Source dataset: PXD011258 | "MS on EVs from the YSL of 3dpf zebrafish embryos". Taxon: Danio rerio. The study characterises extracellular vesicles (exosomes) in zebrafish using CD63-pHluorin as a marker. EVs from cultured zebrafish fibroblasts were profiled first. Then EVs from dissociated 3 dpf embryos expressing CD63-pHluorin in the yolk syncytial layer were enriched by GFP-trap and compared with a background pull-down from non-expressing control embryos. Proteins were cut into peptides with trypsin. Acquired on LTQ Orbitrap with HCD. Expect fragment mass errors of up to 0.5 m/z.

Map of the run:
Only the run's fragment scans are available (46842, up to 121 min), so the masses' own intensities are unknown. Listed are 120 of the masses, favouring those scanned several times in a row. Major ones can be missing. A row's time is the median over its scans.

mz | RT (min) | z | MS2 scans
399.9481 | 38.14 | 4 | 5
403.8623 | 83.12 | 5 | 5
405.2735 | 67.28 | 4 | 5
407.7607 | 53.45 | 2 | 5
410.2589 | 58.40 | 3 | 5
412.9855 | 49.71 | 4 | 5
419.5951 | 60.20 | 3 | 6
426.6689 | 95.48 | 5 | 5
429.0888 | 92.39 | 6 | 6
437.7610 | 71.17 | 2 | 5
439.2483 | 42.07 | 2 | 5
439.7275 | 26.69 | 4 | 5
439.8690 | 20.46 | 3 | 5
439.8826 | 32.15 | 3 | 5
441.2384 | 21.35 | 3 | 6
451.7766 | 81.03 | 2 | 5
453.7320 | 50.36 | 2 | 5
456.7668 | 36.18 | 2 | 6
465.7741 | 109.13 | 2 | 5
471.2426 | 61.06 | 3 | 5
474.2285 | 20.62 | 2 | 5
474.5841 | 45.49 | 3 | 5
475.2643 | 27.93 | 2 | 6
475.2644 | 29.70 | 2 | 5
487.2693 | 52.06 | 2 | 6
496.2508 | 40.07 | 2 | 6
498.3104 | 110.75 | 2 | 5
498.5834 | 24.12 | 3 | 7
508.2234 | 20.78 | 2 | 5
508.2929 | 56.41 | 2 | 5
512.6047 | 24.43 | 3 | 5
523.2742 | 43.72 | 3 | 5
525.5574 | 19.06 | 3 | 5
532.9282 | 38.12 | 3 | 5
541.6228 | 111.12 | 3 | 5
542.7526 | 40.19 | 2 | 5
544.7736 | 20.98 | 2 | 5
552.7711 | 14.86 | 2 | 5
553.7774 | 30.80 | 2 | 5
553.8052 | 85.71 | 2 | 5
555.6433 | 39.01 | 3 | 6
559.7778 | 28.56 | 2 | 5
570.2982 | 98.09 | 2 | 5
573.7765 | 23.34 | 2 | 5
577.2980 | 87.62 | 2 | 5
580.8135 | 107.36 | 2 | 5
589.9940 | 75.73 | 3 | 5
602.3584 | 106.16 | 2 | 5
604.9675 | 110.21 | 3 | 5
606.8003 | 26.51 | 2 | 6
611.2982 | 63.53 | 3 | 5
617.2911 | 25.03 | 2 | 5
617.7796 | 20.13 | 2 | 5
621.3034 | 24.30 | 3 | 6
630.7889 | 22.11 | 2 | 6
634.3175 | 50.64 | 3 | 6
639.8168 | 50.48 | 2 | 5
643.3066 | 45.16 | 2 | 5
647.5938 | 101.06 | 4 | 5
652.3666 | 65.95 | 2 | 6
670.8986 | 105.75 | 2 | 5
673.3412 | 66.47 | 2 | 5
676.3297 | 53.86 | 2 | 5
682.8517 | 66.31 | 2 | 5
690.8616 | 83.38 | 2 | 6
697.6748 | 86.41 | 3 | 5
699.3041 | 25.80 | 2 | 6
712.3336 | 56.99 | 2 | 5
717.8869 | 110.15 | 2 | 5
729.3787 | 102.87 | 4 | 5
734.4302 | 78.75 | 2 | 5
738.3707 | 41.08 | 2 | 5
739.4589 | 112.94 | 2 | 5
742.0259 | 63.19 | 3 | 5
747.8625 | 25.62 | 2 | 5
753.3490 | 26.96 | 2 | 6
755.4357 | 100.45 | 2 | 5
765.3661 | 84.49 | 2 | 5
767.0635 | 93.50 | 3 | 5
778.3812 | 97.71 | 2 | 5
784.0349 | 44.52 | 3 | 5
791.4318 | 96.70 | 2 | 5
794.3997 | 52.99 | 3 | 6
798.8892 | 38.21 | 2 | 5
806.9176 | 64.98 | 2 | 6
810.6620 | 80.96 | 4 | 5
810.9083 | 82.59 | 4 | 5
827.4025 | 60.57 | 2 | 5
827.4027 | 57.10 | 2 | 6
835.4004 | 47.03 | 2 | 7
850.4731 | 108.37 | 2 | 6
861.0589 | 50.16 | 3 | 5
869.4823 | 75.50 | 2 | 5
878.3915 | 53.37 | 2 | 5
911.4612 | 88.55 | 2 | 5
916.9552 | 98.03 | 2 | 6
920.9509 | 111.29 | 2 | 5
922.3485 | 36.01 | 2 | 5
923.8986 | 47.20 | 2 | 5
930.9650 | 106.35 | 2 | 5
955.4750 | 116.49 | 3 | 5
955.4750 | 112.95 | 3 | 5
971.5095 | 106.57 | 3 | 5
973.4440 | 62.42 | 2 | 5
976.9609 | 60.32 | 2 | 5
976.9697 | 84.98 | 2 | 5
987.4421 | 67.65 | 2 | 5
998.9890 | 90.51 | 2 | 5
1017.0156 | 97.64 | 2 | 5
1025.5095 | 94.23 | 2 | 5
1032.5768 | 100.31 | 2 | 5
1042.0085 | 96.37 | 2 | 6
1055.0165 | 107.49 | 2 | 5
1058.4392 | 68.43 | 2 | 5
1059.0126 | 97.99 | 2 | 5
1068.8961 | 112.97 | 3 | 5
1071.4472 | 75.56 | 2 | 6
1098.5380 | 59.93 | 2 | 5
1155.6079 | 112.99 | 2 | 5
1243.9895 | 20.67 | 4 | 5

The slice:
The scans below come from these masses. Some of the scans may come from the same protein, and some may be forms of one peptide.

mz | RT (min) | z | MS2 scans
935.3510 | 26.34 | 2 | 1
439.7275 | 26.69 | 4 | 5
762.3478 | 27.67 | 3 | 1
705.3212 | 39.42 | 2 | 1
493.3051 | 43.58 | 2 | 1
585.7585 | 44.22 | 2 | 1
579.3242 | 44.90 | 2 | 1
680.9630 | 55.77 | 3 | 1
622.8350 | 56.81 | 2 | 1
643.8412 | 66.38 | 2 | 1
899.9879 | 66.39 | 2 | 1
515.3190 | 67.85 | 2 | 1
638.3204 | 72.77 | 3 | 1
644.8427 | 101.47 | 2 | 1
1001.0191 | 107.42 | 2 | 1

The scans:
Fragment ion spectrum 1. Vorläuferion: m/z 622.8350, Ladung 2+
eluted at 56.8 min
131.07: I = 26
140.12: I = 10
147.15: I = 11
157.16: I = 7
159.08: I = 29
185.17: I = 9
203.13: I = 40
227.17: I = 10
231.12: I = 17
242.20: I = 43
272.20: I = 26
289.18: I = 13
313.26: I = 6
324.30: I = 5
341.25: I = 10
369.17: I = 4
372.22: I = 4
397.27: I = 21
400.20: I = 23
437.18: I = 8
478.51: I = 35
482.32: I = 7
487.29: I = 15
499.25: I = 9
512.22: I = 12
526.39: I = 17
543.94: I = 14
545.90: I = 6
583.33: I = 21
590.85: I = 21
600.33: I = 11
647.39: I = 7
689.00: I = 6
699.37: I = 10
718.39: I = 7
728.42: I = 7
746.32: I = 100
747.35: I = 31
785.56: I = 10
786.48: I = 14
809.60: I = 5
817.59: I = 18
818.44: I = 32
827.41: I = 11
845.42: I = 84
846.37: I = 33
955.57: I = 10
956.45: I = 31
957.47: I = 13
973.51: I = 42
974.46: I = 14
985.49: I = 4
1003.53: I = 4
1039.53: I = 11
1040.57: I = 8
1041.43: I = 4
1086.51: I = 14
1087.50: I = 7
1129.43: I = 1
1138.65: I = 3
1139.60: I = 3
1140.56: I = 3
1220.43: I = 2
Top hit: SALQVYADHLK 0.99
Protein: Apolipoprotein A-Ib (apoa1b, A0A0R4IKF0)
Marked peaks: a2 (131.07), y1 (147.15), b2 (159.08), y2-H2O (242.20), b3 (272.20), a4 (372.22), y3 (397.27), b4 (400.20), b5-NH3 (482.32), y8^2+ (487.29), b5 (499.25), y4 (512.22), y9^2+ (543.94), y5 (583.33), y6-H2O (728.42), y6 (746.32), y6 isotope (747.35), y7-H2O (827.41), y7 (845.42), y7 isotope (846.37), y8-H2O (955.57), y8-NH3 (956.45), y8-NH3 isotope (957.47), y8 (973.51), y8 isotope (974.46), b9 (985.49), y9 (1086.51), y9 isotope (1087.50), y10-H2O (1139.60), y10-NH3 (1140.56)

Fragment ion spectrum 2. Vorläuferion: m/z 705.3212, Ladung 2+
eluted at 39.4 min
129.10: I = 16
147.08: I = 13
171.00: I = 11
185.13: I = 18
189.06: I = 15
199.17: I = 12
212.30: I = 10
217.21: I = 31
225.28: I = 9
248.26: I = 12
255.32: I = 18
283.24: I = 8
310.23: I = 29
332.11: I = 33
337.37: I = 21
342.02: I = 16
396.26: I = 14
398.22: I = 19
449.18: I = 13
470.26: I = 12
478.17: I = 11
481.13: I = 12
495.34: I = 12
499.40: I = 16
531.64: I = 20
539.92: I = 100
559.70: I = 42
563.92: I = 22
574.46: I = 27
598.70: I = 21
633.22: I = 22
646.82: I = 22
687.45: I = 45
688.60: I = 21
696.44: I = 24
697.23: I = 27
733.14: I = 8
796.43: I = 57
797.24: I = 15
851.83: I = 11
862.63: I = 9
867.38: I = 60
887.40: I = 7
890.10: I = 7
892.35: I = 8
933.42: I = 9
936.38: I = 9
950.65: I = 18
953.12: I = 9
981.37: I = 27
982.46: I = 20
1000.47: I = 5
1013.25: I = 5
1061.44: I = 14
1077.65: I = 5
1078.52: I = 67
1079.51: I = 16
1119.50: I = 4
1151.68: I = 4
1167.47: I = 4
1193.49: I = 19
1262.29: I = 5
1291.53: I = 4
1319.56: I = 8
Top hit: TDDPNAVQC(cam)VYK 0.99
Protein: Integrin beta (itgb5, Q1MSX8)
Marked peaks: y1-H2O (129.10), y1 (147.08), a2 (189.06), b2-H2O (199.17), b2 (217.21), y2 (310.23), b3 (332.11), y9^2+ (539.92), prec-H2O^2+ (696.44), y5 (697.23), y6 (796.43), y6 isotope (797.24), y7 (867.38), y8 (981.37), y8 isotope (982.46), y9-NH3 (1061.44), y9 (1078.52), y9 isotope (1079.51), y10 (1193.49), y11-NH3 (1291.53)

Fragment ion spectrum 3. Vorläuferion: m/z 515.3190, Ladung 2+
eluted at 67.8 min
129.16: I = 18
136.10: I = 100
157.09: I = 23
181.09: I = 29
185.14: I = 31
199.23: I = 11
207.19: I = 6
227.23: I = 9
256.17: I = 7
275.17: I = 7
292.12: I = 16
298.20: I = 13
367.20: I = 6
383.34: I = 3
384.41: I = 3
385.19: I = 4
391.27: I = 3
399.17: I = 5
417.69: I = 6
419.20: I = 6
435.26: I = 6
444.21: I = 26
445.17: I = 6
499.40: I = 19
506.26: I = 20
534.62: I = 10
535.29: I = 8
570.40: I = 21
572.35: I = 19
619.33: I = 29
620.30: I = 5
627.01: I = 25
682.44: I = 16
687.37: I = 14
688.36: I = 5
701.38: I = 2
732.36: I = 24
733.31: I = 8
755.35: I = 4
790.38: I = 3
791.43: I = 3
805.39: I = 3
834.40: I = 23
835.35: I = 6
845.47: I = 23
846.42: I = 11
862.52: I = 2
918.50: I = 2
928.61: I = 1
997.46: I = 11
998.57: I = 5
Top hit: AIILLSGNTK 0.90
Protein: NOC2-like nucleolar-associated transcriptional repressor (noc2l, F1QFC4)
Marked peaks: y1-H2O (129.16), a2 (157.09), b2 (185.14), b3 (298.20), a4 (383.34), y4 (419.20), y6 (619.33), y6 isotope (620.30), y7 (732.36), y7 isotope (733.31), y8 (845.47), y8 isotope (846.42)

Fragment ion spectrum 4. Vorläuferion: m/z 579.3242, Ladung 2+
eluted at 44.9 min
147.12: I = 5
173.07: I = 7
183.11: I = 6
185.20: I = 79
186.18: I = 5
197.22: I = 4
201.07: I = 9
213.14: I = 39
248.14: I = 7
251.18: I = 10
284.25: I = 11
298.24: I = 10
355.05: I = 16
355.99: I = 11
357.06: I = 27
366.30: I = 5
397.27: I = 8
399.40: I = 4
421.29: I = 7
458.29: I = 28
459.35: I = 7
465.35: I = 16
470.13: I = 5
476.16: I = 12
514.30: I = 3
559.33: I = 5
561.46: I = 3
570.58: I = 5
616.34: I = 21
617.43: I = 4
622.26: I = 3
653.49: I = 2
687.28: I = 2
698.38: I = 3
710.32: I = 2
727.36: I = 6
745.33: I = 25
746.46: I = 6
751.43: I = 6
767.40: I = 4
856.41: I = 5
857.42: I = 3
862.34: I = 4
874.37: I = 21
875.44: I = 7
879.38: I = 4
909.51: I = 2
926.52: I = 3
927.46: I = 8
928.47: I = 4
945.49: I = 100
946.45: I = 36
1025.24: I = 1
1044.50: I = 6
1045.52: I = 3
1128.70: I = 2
Top hit: LVAEEGTPLTK 0.99
Protein: NOC2-like nucleolar-associated transcriptional repressor (noc2l, F1QFC4)
Marked peaks: y1 (147.12), a2 (185.20), b2 (213.14), y2 (248.14), b3 (284.25), y4 (458.29), y4 isotope (459.35), y5 (559.33), y6 (616.34), y6 isotope (617.43), y7-H2O (727.36), y7 (745.33), y7 isotope (746.46), y8-H2O (856.41), y8 (874.37), y8 isotope (875.44), y9-H2O (927.46), y9 (945.49), y9 isotope (946.45), y10 (1044.50), y10 isotope (1045.52)

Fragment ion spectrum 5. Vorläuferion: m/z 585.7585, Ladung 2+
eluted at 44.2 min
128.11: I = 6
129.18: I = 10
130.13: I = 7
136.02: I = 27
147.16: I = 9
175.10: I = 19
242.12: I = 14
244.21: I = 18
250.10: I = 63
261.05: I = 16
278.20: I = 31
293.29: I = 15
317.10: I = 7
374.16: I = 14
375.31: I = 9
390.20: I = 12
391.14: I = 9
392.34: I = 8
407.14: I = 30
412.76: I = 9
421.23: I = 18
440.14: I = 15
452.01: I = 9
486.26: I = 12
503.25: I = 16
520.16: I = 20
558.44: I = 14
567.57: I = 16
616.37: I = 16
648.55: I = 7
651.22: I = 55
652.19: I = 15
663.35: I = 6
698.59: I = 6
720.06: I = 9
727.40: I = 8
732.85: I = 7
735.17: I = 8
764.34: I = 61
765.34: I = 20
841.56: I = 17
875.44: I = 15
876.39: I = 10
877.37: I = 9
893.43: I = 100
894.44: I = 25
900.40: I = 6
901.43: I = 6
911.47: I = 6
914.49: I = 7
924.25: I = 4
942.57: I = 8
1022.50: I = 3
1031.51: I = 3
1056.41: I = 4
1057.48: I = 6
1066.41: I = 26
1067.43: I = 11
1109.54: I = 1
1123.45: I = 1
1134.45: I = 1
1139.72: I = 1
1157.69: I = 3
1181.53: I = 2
Top hit: NYELMESER 0.99
Protein: Erlin-2 (erlin2, A3QK16)
Marked peaks: Imm-Y (136.02), y1 (175.10), a2 (250.10), b2-NH3 (261.05), b2 (278.20), y5-H2O^2+ (317.10), y3-NH3 (374.16), b3-NH3 (390.20), y3 (391.14), b3 (407.14), b4-NH3 or y4-NH3 (503.25), y4 or b4 (520.16), y5 (651.22), y5 isotope (652.19), y6 (764.34), y6 isotope (765.34), y7-H2O (875.44), y7 (893.43), y7 isotope (894.44), y8 (1056.41)

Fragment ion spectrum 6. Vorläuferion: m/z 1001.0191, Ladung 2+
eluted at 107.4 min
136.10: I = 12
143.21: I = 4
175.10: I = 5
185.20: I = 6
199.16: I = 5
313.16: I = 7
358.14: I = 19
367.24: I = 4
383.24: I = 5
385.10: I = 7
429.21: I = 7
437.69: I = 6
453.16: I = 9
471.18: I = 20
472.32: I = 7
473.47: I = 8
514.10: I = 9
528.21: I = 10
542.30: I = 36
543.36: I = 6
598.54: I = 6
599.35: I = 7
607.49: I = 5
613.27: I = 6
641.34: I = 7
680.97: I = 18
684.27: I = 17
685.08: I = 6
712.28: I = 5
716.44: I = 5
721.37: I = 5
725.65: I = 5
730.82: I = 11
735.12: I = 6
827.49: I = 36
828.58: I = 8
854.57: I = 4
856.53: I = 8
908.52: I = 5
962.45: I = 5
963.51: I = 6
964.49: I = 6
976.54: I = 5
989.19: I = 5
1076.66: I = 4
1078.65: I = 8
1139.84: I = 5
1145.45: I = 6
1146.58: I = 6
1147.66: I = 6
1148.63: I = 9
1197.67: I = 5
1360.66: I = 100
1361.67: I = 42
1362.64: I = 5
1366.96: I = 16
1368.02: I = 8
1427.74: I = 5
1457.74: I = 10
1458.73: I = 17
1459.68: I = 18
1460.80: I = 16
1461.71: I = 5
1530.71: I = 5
Top hit: DLELAVPGTYDPNQSIIR 0.90
Protein: Serine/threonine-protein kinase TOR (mtor, A0A8M1NB07)
Marked peaks: Imm-Y (136.10), y1 (175.10), b3 (358.14), y3-H2O (383.24), b4-H2O (453.16), b4 (471.18), b4 isotope (472.32), b5 (542.30), b5 isotope (543.36), y5-NH3 (599.35), a6 (613.27), b6 (641.34), y12^2+ (680.97), y13^2+ (730.82), y7 (827.49), y7 isotope (828.58), a11 (1146.58), y12 (1360.66), y12 isotope (1361.67), y13 (1459.68), y13 isotope (1460.80), y14 (1530.71)

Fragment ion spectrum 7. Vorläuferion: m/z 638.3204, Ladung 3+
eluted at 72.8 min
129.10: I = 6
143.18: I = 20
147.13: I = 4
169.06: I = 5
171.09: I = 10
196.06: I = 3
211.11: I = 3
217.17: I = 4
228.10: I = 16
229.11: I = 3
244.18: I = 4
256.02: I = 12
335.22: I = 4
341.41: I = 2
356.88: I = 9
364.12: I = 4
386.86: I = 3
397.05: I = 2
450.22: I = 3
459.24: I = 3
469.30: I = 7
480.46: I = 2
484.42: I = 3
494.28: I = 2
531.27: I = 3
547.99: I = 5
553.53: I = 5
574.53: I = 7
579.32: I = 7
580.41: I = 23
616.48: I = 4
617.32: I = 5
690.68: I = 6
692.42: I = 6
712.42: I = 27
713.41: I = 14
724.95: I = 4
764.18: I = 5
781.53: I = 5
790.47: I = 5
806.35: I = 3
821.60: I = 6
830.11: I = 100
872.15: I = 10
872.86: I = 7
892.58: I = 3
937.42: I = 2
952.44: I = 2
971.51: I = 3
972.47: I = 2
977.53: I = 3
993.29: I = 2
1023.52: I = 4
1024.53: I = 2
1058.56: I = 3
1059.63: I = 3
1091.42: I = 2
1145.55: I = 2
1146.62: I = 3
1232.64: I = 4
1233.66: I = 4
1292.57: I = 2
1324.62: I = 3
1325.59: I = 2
Top hit: AVSEFFSSSC(cam)VPGVSKPK 0.99
Protein: Serotransferrin (tfa, B8JL43)
Marked peaks: y1-H2O (129.10), a2 (143.18), y1 (147.13), b2 (171.09), y2 (244.18), y7^2+ (356.88), y4 (459.24), y7 (712.42), y7 isotope (713.41), y14^2+ (764.18), y16^2+ (872.15), y9 (971.51), y9 isotope (972.47), y10 (1058.56), y11 (1145.55), y12 (1232.64)

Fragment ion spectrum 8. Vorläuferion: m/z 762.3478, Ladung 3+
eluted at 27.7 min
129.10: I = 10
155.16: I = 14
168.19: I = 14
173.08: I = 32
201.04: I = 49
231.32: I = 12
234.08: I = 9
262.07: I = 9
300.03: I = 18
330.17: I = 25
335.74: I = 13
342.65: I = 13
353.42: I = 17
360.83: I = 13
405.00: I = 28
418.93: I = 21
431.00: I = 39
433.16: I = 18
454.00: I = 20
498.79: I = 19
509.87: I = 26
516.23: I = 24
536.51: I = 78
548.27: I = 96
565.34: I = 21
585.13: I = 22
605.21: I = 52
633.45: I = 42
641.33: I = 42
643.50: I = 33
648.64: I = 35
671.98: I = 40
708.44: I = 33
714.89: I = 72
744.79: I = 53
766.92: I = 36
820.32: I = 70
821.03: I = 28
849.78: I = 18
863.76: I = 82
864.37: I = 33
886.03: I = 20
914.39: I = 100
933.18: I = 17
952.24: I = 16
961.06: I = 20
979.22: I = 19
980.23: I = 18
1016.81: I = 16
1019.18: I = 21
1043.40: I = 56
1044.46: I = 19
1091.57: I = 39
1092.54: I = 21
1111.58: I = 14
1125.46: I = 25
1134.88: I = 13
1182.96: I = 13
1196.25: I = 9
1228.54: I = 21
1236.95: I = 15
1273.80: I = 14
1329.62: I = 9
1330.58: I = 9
Top hit: AEEETSPLVTHQNQEENSSR 0.99
Protein: Neutral amino acid transporter A isoform X1 (slc1a4, A0ACD6B5C4)
Marked peaks: a2 (173.08), b2 (201.04), y2 (262.07), b3 (330.17), y12^2+ (714.89), y14^2+ (820.32), y15^2+ (863.76), y16^2+ (914.39), y18^2+ (1043.40), y9 (1091.57), y9 isotope (1092.54), y10 (1228.54), y11 (1329.62), y11 isotope (1330.58)

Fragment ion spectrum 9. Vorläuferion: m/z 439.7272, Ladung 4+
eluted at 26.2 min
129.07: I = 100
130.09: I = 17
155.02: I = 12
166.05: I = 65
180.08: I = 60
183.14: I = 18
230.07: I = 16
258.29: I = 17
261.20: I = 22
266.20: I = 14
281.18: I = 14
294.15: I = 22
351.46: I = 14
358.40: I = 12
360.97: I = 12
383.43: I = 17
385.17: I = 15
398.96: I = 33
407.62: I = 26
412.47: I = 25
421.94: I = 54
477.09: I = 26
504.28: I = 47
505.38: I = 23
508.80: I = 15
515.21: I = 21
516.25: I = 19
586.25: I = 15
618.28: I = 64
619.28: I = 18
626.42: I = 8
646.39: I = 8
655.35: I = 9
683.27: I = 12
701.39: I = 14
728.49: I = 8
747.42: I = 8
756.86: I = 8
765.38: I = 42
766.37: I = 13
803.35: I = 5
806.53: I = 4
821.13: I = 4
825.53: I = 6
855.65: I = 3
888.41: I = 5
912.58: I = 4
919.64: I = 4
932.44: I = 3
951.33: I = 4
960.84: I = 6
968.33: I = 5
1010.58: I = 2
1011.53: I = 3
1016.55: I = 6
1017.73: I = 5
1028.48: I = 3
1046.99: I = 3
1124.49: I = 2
Top hit: no peptide assigned

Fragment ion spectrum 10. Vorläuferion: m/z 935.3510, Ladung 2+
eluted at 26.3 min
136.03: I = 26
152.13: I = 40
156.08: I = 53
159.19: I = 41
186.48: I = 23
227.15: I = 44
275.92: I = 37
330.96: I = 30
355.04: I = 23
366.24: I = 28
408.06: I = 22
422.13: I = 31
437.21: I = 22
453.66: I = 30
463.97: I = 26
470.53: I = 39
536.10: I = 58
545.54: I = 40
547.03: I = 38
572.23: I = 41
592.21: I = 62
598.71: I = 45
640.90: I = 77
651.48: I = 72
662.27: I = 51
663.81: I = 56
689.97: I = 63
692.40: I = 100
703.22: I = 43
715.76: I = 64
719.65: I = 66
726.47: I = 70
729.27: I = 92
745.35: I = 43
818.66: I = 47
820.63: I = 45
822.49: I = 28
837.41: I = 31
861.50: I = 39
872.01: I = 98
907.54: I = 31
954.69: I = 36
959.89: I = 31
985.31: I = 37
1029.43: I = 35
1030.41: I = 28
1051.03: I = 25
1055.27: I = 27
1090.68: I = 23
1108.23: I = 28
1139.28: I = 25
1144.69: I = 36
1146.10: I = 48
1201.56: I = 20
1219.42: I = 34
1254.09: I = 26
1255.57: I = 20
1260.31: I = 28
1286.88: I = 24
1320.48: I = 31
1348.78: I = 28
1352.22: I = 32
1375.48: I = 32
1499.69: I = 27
Top hit: YSNMGC(cam)QTSDNPC(cam)GAAH 0.90
Protein: Beta-sarcoglycan (sgcb, Q3ZB93)
Marked peaks: y1 (156.08), y2 (227.15), y4 (355.04), y7 (726.47), y10 (1029.43), y10 isotope (1030.41)

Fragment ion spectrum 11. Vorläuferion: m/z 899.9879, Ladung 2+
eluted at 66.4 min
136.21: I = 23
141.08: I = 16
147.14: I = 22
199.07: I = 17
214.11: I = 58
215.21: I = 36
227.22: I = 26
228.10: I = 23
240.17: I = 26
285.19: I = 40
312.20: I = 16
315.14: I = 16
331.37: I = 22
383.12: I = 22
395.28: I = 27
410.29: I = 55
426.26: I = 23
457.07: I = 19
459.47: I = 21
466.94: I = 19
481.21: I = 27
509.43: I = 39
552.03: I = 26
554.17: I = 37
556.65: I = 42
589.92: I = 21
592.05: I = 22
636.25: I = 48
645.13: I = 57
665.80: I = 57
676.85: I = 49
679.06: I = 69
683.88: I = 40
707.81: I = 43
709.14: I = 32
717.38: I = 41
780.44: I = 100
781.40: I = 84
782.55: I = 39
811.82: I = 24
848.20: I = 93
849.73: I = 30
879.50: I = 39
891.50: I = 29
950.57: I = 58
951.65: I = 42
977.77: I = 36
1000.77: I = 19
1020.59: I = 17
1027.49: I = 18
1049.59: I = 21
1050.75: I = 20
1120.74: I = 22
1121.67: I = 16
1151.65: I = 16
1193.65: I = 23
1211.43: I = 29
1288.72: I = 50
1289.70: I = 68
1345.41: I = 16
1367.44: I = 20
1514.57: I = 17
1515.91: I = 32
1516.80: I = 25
Top hit: AAAAPEPAAVAVPEPAAAPK 0.99
Protein: Uncharacterized protein si:dkey-56m19.5 (si:dkey-56m19.5, A0ACD6B7M3)
Marked peaks: y1 (147.14), b3 (214.11), y2-NH3 (227.22), b4 (285.19), y3 (315.14), y10-H2O^2+ (466.94), y12-H2O^2+ (552.03), y6 (554.17), y14^2+ (645.13), y8 (780.44), y9 (879.50), y10 (950.57), y10 isotope (951.65), y11 (1049.59), y12 (1120.74), y12 isotope (1121.67), y14 (1288.72)

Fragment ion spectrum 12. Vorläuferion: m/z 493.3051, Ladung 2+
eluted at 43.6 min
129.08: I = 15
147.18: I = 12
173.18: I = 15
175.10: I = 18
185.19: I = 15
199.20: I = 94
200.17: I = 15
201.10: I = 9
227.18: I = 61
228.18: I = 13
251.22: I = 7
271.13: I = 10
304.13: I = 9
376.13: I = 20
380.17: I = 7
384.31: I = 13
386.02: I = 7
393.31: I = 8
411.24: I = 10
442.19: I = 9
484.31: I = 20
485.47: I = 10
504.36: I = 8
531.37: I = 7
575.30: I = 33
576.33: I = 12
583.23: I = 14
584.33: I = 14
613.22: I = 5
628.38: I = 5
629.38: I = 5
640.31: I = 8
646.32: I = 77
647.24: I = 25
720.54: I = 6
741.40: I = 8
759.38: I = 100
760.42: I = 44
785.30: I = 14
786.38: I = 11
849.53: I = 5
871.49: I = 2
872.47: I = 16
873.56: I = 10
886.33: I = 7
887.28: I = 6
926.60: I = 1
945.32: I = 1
Top hit: LLIAAQTQK 0.99
Protein: Erlin-2 (erlin2, A3QK16)
Marked peaks: y1-H2O (129.08), y1 (147.18), a2 (199.20), b2 (227.18), y3 (376.13), y7^2+ (380.17), b4-H2O (393.31), b4 (411.24), prec-H2O^2+ (484.31), y4 (504.36), y5 (575.30), y5 isotope (576.33), y6-H2O (628.38), y6-NH3 (629.38), y6 (646.32), y6 isotope (647.24), y7-H2O (741.40), y7 (759.38), y7 isotope (760.42), y8 (872.47), y8 isotope (873.56)

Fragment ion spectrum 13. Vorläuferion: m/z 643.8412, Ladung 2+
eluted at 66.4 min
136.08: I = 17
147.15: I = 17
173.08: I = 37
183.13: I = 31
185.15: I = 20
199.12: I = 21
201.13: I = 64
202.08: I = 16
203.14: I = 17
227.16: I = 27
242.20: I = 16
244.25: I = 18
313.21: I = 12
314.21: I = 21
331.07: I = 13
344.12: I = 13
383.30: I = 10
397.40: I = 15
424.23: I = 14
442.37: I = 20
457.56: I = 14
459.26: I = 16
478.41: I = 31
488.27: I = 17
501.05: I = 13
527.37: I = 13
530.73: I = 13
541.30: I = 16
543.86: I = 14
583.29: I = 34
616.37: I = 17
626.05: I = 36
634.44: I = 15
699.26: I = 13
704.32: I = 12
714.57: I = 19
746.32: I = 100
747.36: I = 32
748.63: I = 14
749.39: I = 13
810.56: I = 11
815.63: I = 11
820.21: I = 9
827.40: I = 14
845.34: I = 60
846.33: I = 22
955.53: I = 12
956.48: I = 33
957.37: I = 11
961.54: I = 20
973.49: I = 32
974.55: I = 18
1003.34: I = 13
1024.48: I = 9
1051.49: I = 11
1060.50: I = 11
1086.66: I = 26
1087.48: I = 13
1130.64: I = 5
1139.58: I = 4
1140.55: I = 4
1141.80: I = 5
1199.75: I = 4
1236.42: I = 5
Compared with scan 1, this peptide measures about 42.01 Da heavier. The peaks in common include scan 1's y1, y3, y5, y6, y7, y8, y9 and y9^2+. Moved by the same mass: scan 1's b2 to 201.13, b3 to 314.21, b4 to 442.37, b5 to 541.30.
Top hit: (ac)-SALQVYADHLK 0.85
Protein: Apolipoprotein A-Ib (apoa1b, A0A0R4IKF0)
Marked peaks: Imm-Y (136.08), y1 (147.15), a2 (173.08), b2-H2O (183.13), b2 (201.13), y2-H2O (242.20), b3 (314.21), y3 (397.40), b4-H2O (424.23), b4 (442.37), y8-H2O^2+ (478.41), b5 (541.30), y9^2+ (543.86), y5 (583.29), b6 (704.32), y6 (746.32), y6 isotope (747.36), y7-H2O (827.40), y7 (845.34), y7 isotope (846.33), y8-H2O (955.53), y8-NH3 (956.48), y8-NH3 isotope (957.37), y8 (973.49), y8 isotope (974.55), y9 (1086.66), y9 isotope (1087.48), y10-H2O (1139.58), b10 (1140.55)

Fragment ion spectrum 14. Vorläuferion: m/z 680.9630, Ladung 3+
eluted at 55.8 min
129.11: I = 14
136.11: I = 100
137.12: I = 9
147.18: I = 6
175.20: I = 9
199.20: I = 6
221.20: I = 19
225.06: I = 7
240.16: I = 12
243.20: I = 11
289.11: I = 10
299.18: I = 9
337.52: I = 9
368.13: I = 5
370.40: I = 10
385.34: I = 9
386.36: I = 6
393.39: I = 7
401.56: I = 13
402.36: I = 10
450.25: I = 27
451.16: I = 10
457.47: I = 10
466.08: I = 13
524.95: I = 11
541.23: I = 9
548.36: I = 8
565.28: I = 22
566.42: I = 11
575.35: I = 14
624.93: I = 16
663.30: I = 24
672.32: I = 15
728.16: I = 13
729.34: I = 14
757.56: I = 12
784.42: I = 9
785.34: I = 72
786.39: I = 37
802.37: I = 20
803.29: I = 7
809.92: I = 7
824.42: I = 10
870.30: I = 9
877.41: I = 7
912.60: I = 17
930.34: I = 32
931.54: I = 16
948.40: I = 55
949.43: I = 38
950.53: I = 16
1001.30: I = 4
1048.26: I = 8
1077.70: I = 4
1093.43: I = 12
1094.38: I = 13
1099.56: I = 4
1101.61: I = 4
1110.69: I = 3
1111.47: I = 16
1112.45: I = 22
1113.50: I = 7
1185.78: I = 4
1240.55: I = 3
Top hit: C(cam)KPSAEEQYYGYDGAFR 0.99
Protein: Serotransferrin (tfa, B8JL43)
Marked peaks: Imm-Y (136.11), y1 (175.20), b2 (289.11), b3-H2O (368.13), b7^2+ (401.56), y4 (450.25), y4 isotope (451.16), y5 (565.28), y7 (785.34), y7 isotope (786.39), b7 (802.37), b7 isotope (803.29), b8 (930.34), y8 (948.40), y8 isotope (949.43), b9 (1093.43), y9 (1111.47)

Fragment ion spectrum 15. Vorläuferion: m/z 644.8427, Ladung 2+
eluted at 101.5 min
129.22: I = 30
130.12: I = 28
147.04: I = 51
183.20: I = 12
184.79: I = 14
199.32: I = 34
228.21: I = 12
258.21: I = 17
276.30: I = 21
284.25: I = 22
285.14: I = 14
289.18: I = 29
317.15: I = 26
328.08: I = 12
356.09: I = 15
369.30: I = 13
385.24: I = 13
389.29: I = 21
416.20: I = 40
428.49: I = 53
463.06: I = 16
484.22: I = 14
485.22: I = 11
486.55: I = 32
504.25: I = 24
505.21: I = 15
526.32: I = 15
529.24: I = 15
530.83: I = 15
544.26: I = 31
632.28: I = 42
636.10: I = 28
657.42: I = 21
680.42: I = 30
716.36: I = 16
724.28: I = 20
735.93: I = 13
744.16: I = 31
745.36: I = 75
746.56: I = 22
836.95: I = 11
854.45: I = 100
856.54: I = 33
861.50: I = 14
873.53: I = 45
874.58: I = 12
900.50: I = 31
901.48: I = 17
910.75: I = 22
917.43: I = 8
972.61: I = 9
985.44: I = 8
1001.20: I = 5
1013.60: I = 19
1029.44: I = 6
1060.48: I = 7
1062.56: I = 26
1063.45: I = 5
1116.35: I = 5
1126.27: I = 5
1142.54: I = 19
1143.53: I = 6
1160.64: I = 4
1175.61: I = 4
Top hit: QMREAEQRLK 0.70
Protein: St5 protein (dennd2b, Q6DG80), if the peptide is right
Marked peaks: y1 (147.04), b3 or y3 (416.20), y4-H2O (526.32), y4 (544.26), prec-H2O^2+ (636.10), y6 (744.16), b6 (745.36), b6 isotope (746.56), y7 (873.53), y7 isotope (874.58), b9 (1142.54), y9 (1160.64)

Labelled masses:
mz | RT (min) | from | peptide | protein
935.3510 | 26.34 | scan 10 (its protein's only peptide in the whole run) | YSNMGC(cam)QTSDNPC(cam)GAAH | sgcb (rests on one peptide)
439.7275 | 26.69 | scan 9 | unknown | -
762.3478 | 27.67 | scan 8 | AEEETSPLVTHQNQEENSSR | slc1a4
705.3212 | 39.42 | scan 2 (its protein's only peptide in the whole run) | TDDPNAVQC(cam)VYK | itgb5 (rests on one peptide)
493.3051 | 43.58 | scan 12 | LLIAAQTQK | erlin2
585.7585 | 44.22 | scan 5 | NYELMESER | erlin2
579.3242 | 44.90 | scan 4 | LVAEEGTPLTK | noc2l
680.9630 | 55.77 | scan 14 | C(cam)KPSAEEQYYGYDGAFR | tfa
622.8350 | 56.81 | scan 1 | SALQVYADHLK | apoa1b
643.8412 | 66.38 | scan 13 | (ac)-SALQVYADHLK | apoa1b
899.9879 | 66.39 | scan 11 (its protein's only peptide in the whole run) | AAAAPEPAAVAVPEPAAAPK | si:dkey-56m19.5 (rests on one peptide)
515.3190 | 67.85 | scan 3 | AIILLSGNTK | noc2l
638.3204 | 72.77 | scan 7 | AVSEFFSSSC(cam)VPGVSKPK | tfa
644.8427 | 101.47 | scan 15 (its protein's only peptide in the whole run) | QMREAEQRLK (uncertain) | dennd2b, if the peptide is right (rests on one peptide)
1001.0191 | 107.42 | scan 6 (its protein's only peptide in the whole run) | DLELAVPGTYDPNQSIIR | mtor (rests on one peptide)

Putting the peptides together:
- Scans 3 and 4: 2 peptides of NOC2-like nucleolar-associated transcriptional repressor (noc2l, F1QFC4). These scans cover residues 459-468 and 605-615 of its 752 residues.
- Scans 5 and 12: 2 peptides of Erlin-2 (erlin2, A3QK16). These scans cover residues 181-189 and 192-200 of its 331 residues.
- Scans 7 and 14: 2 peptides of Serotransferrin (tfa, B8JL43). These scans cover residues 159-176 and 504-520 of its 673 residues.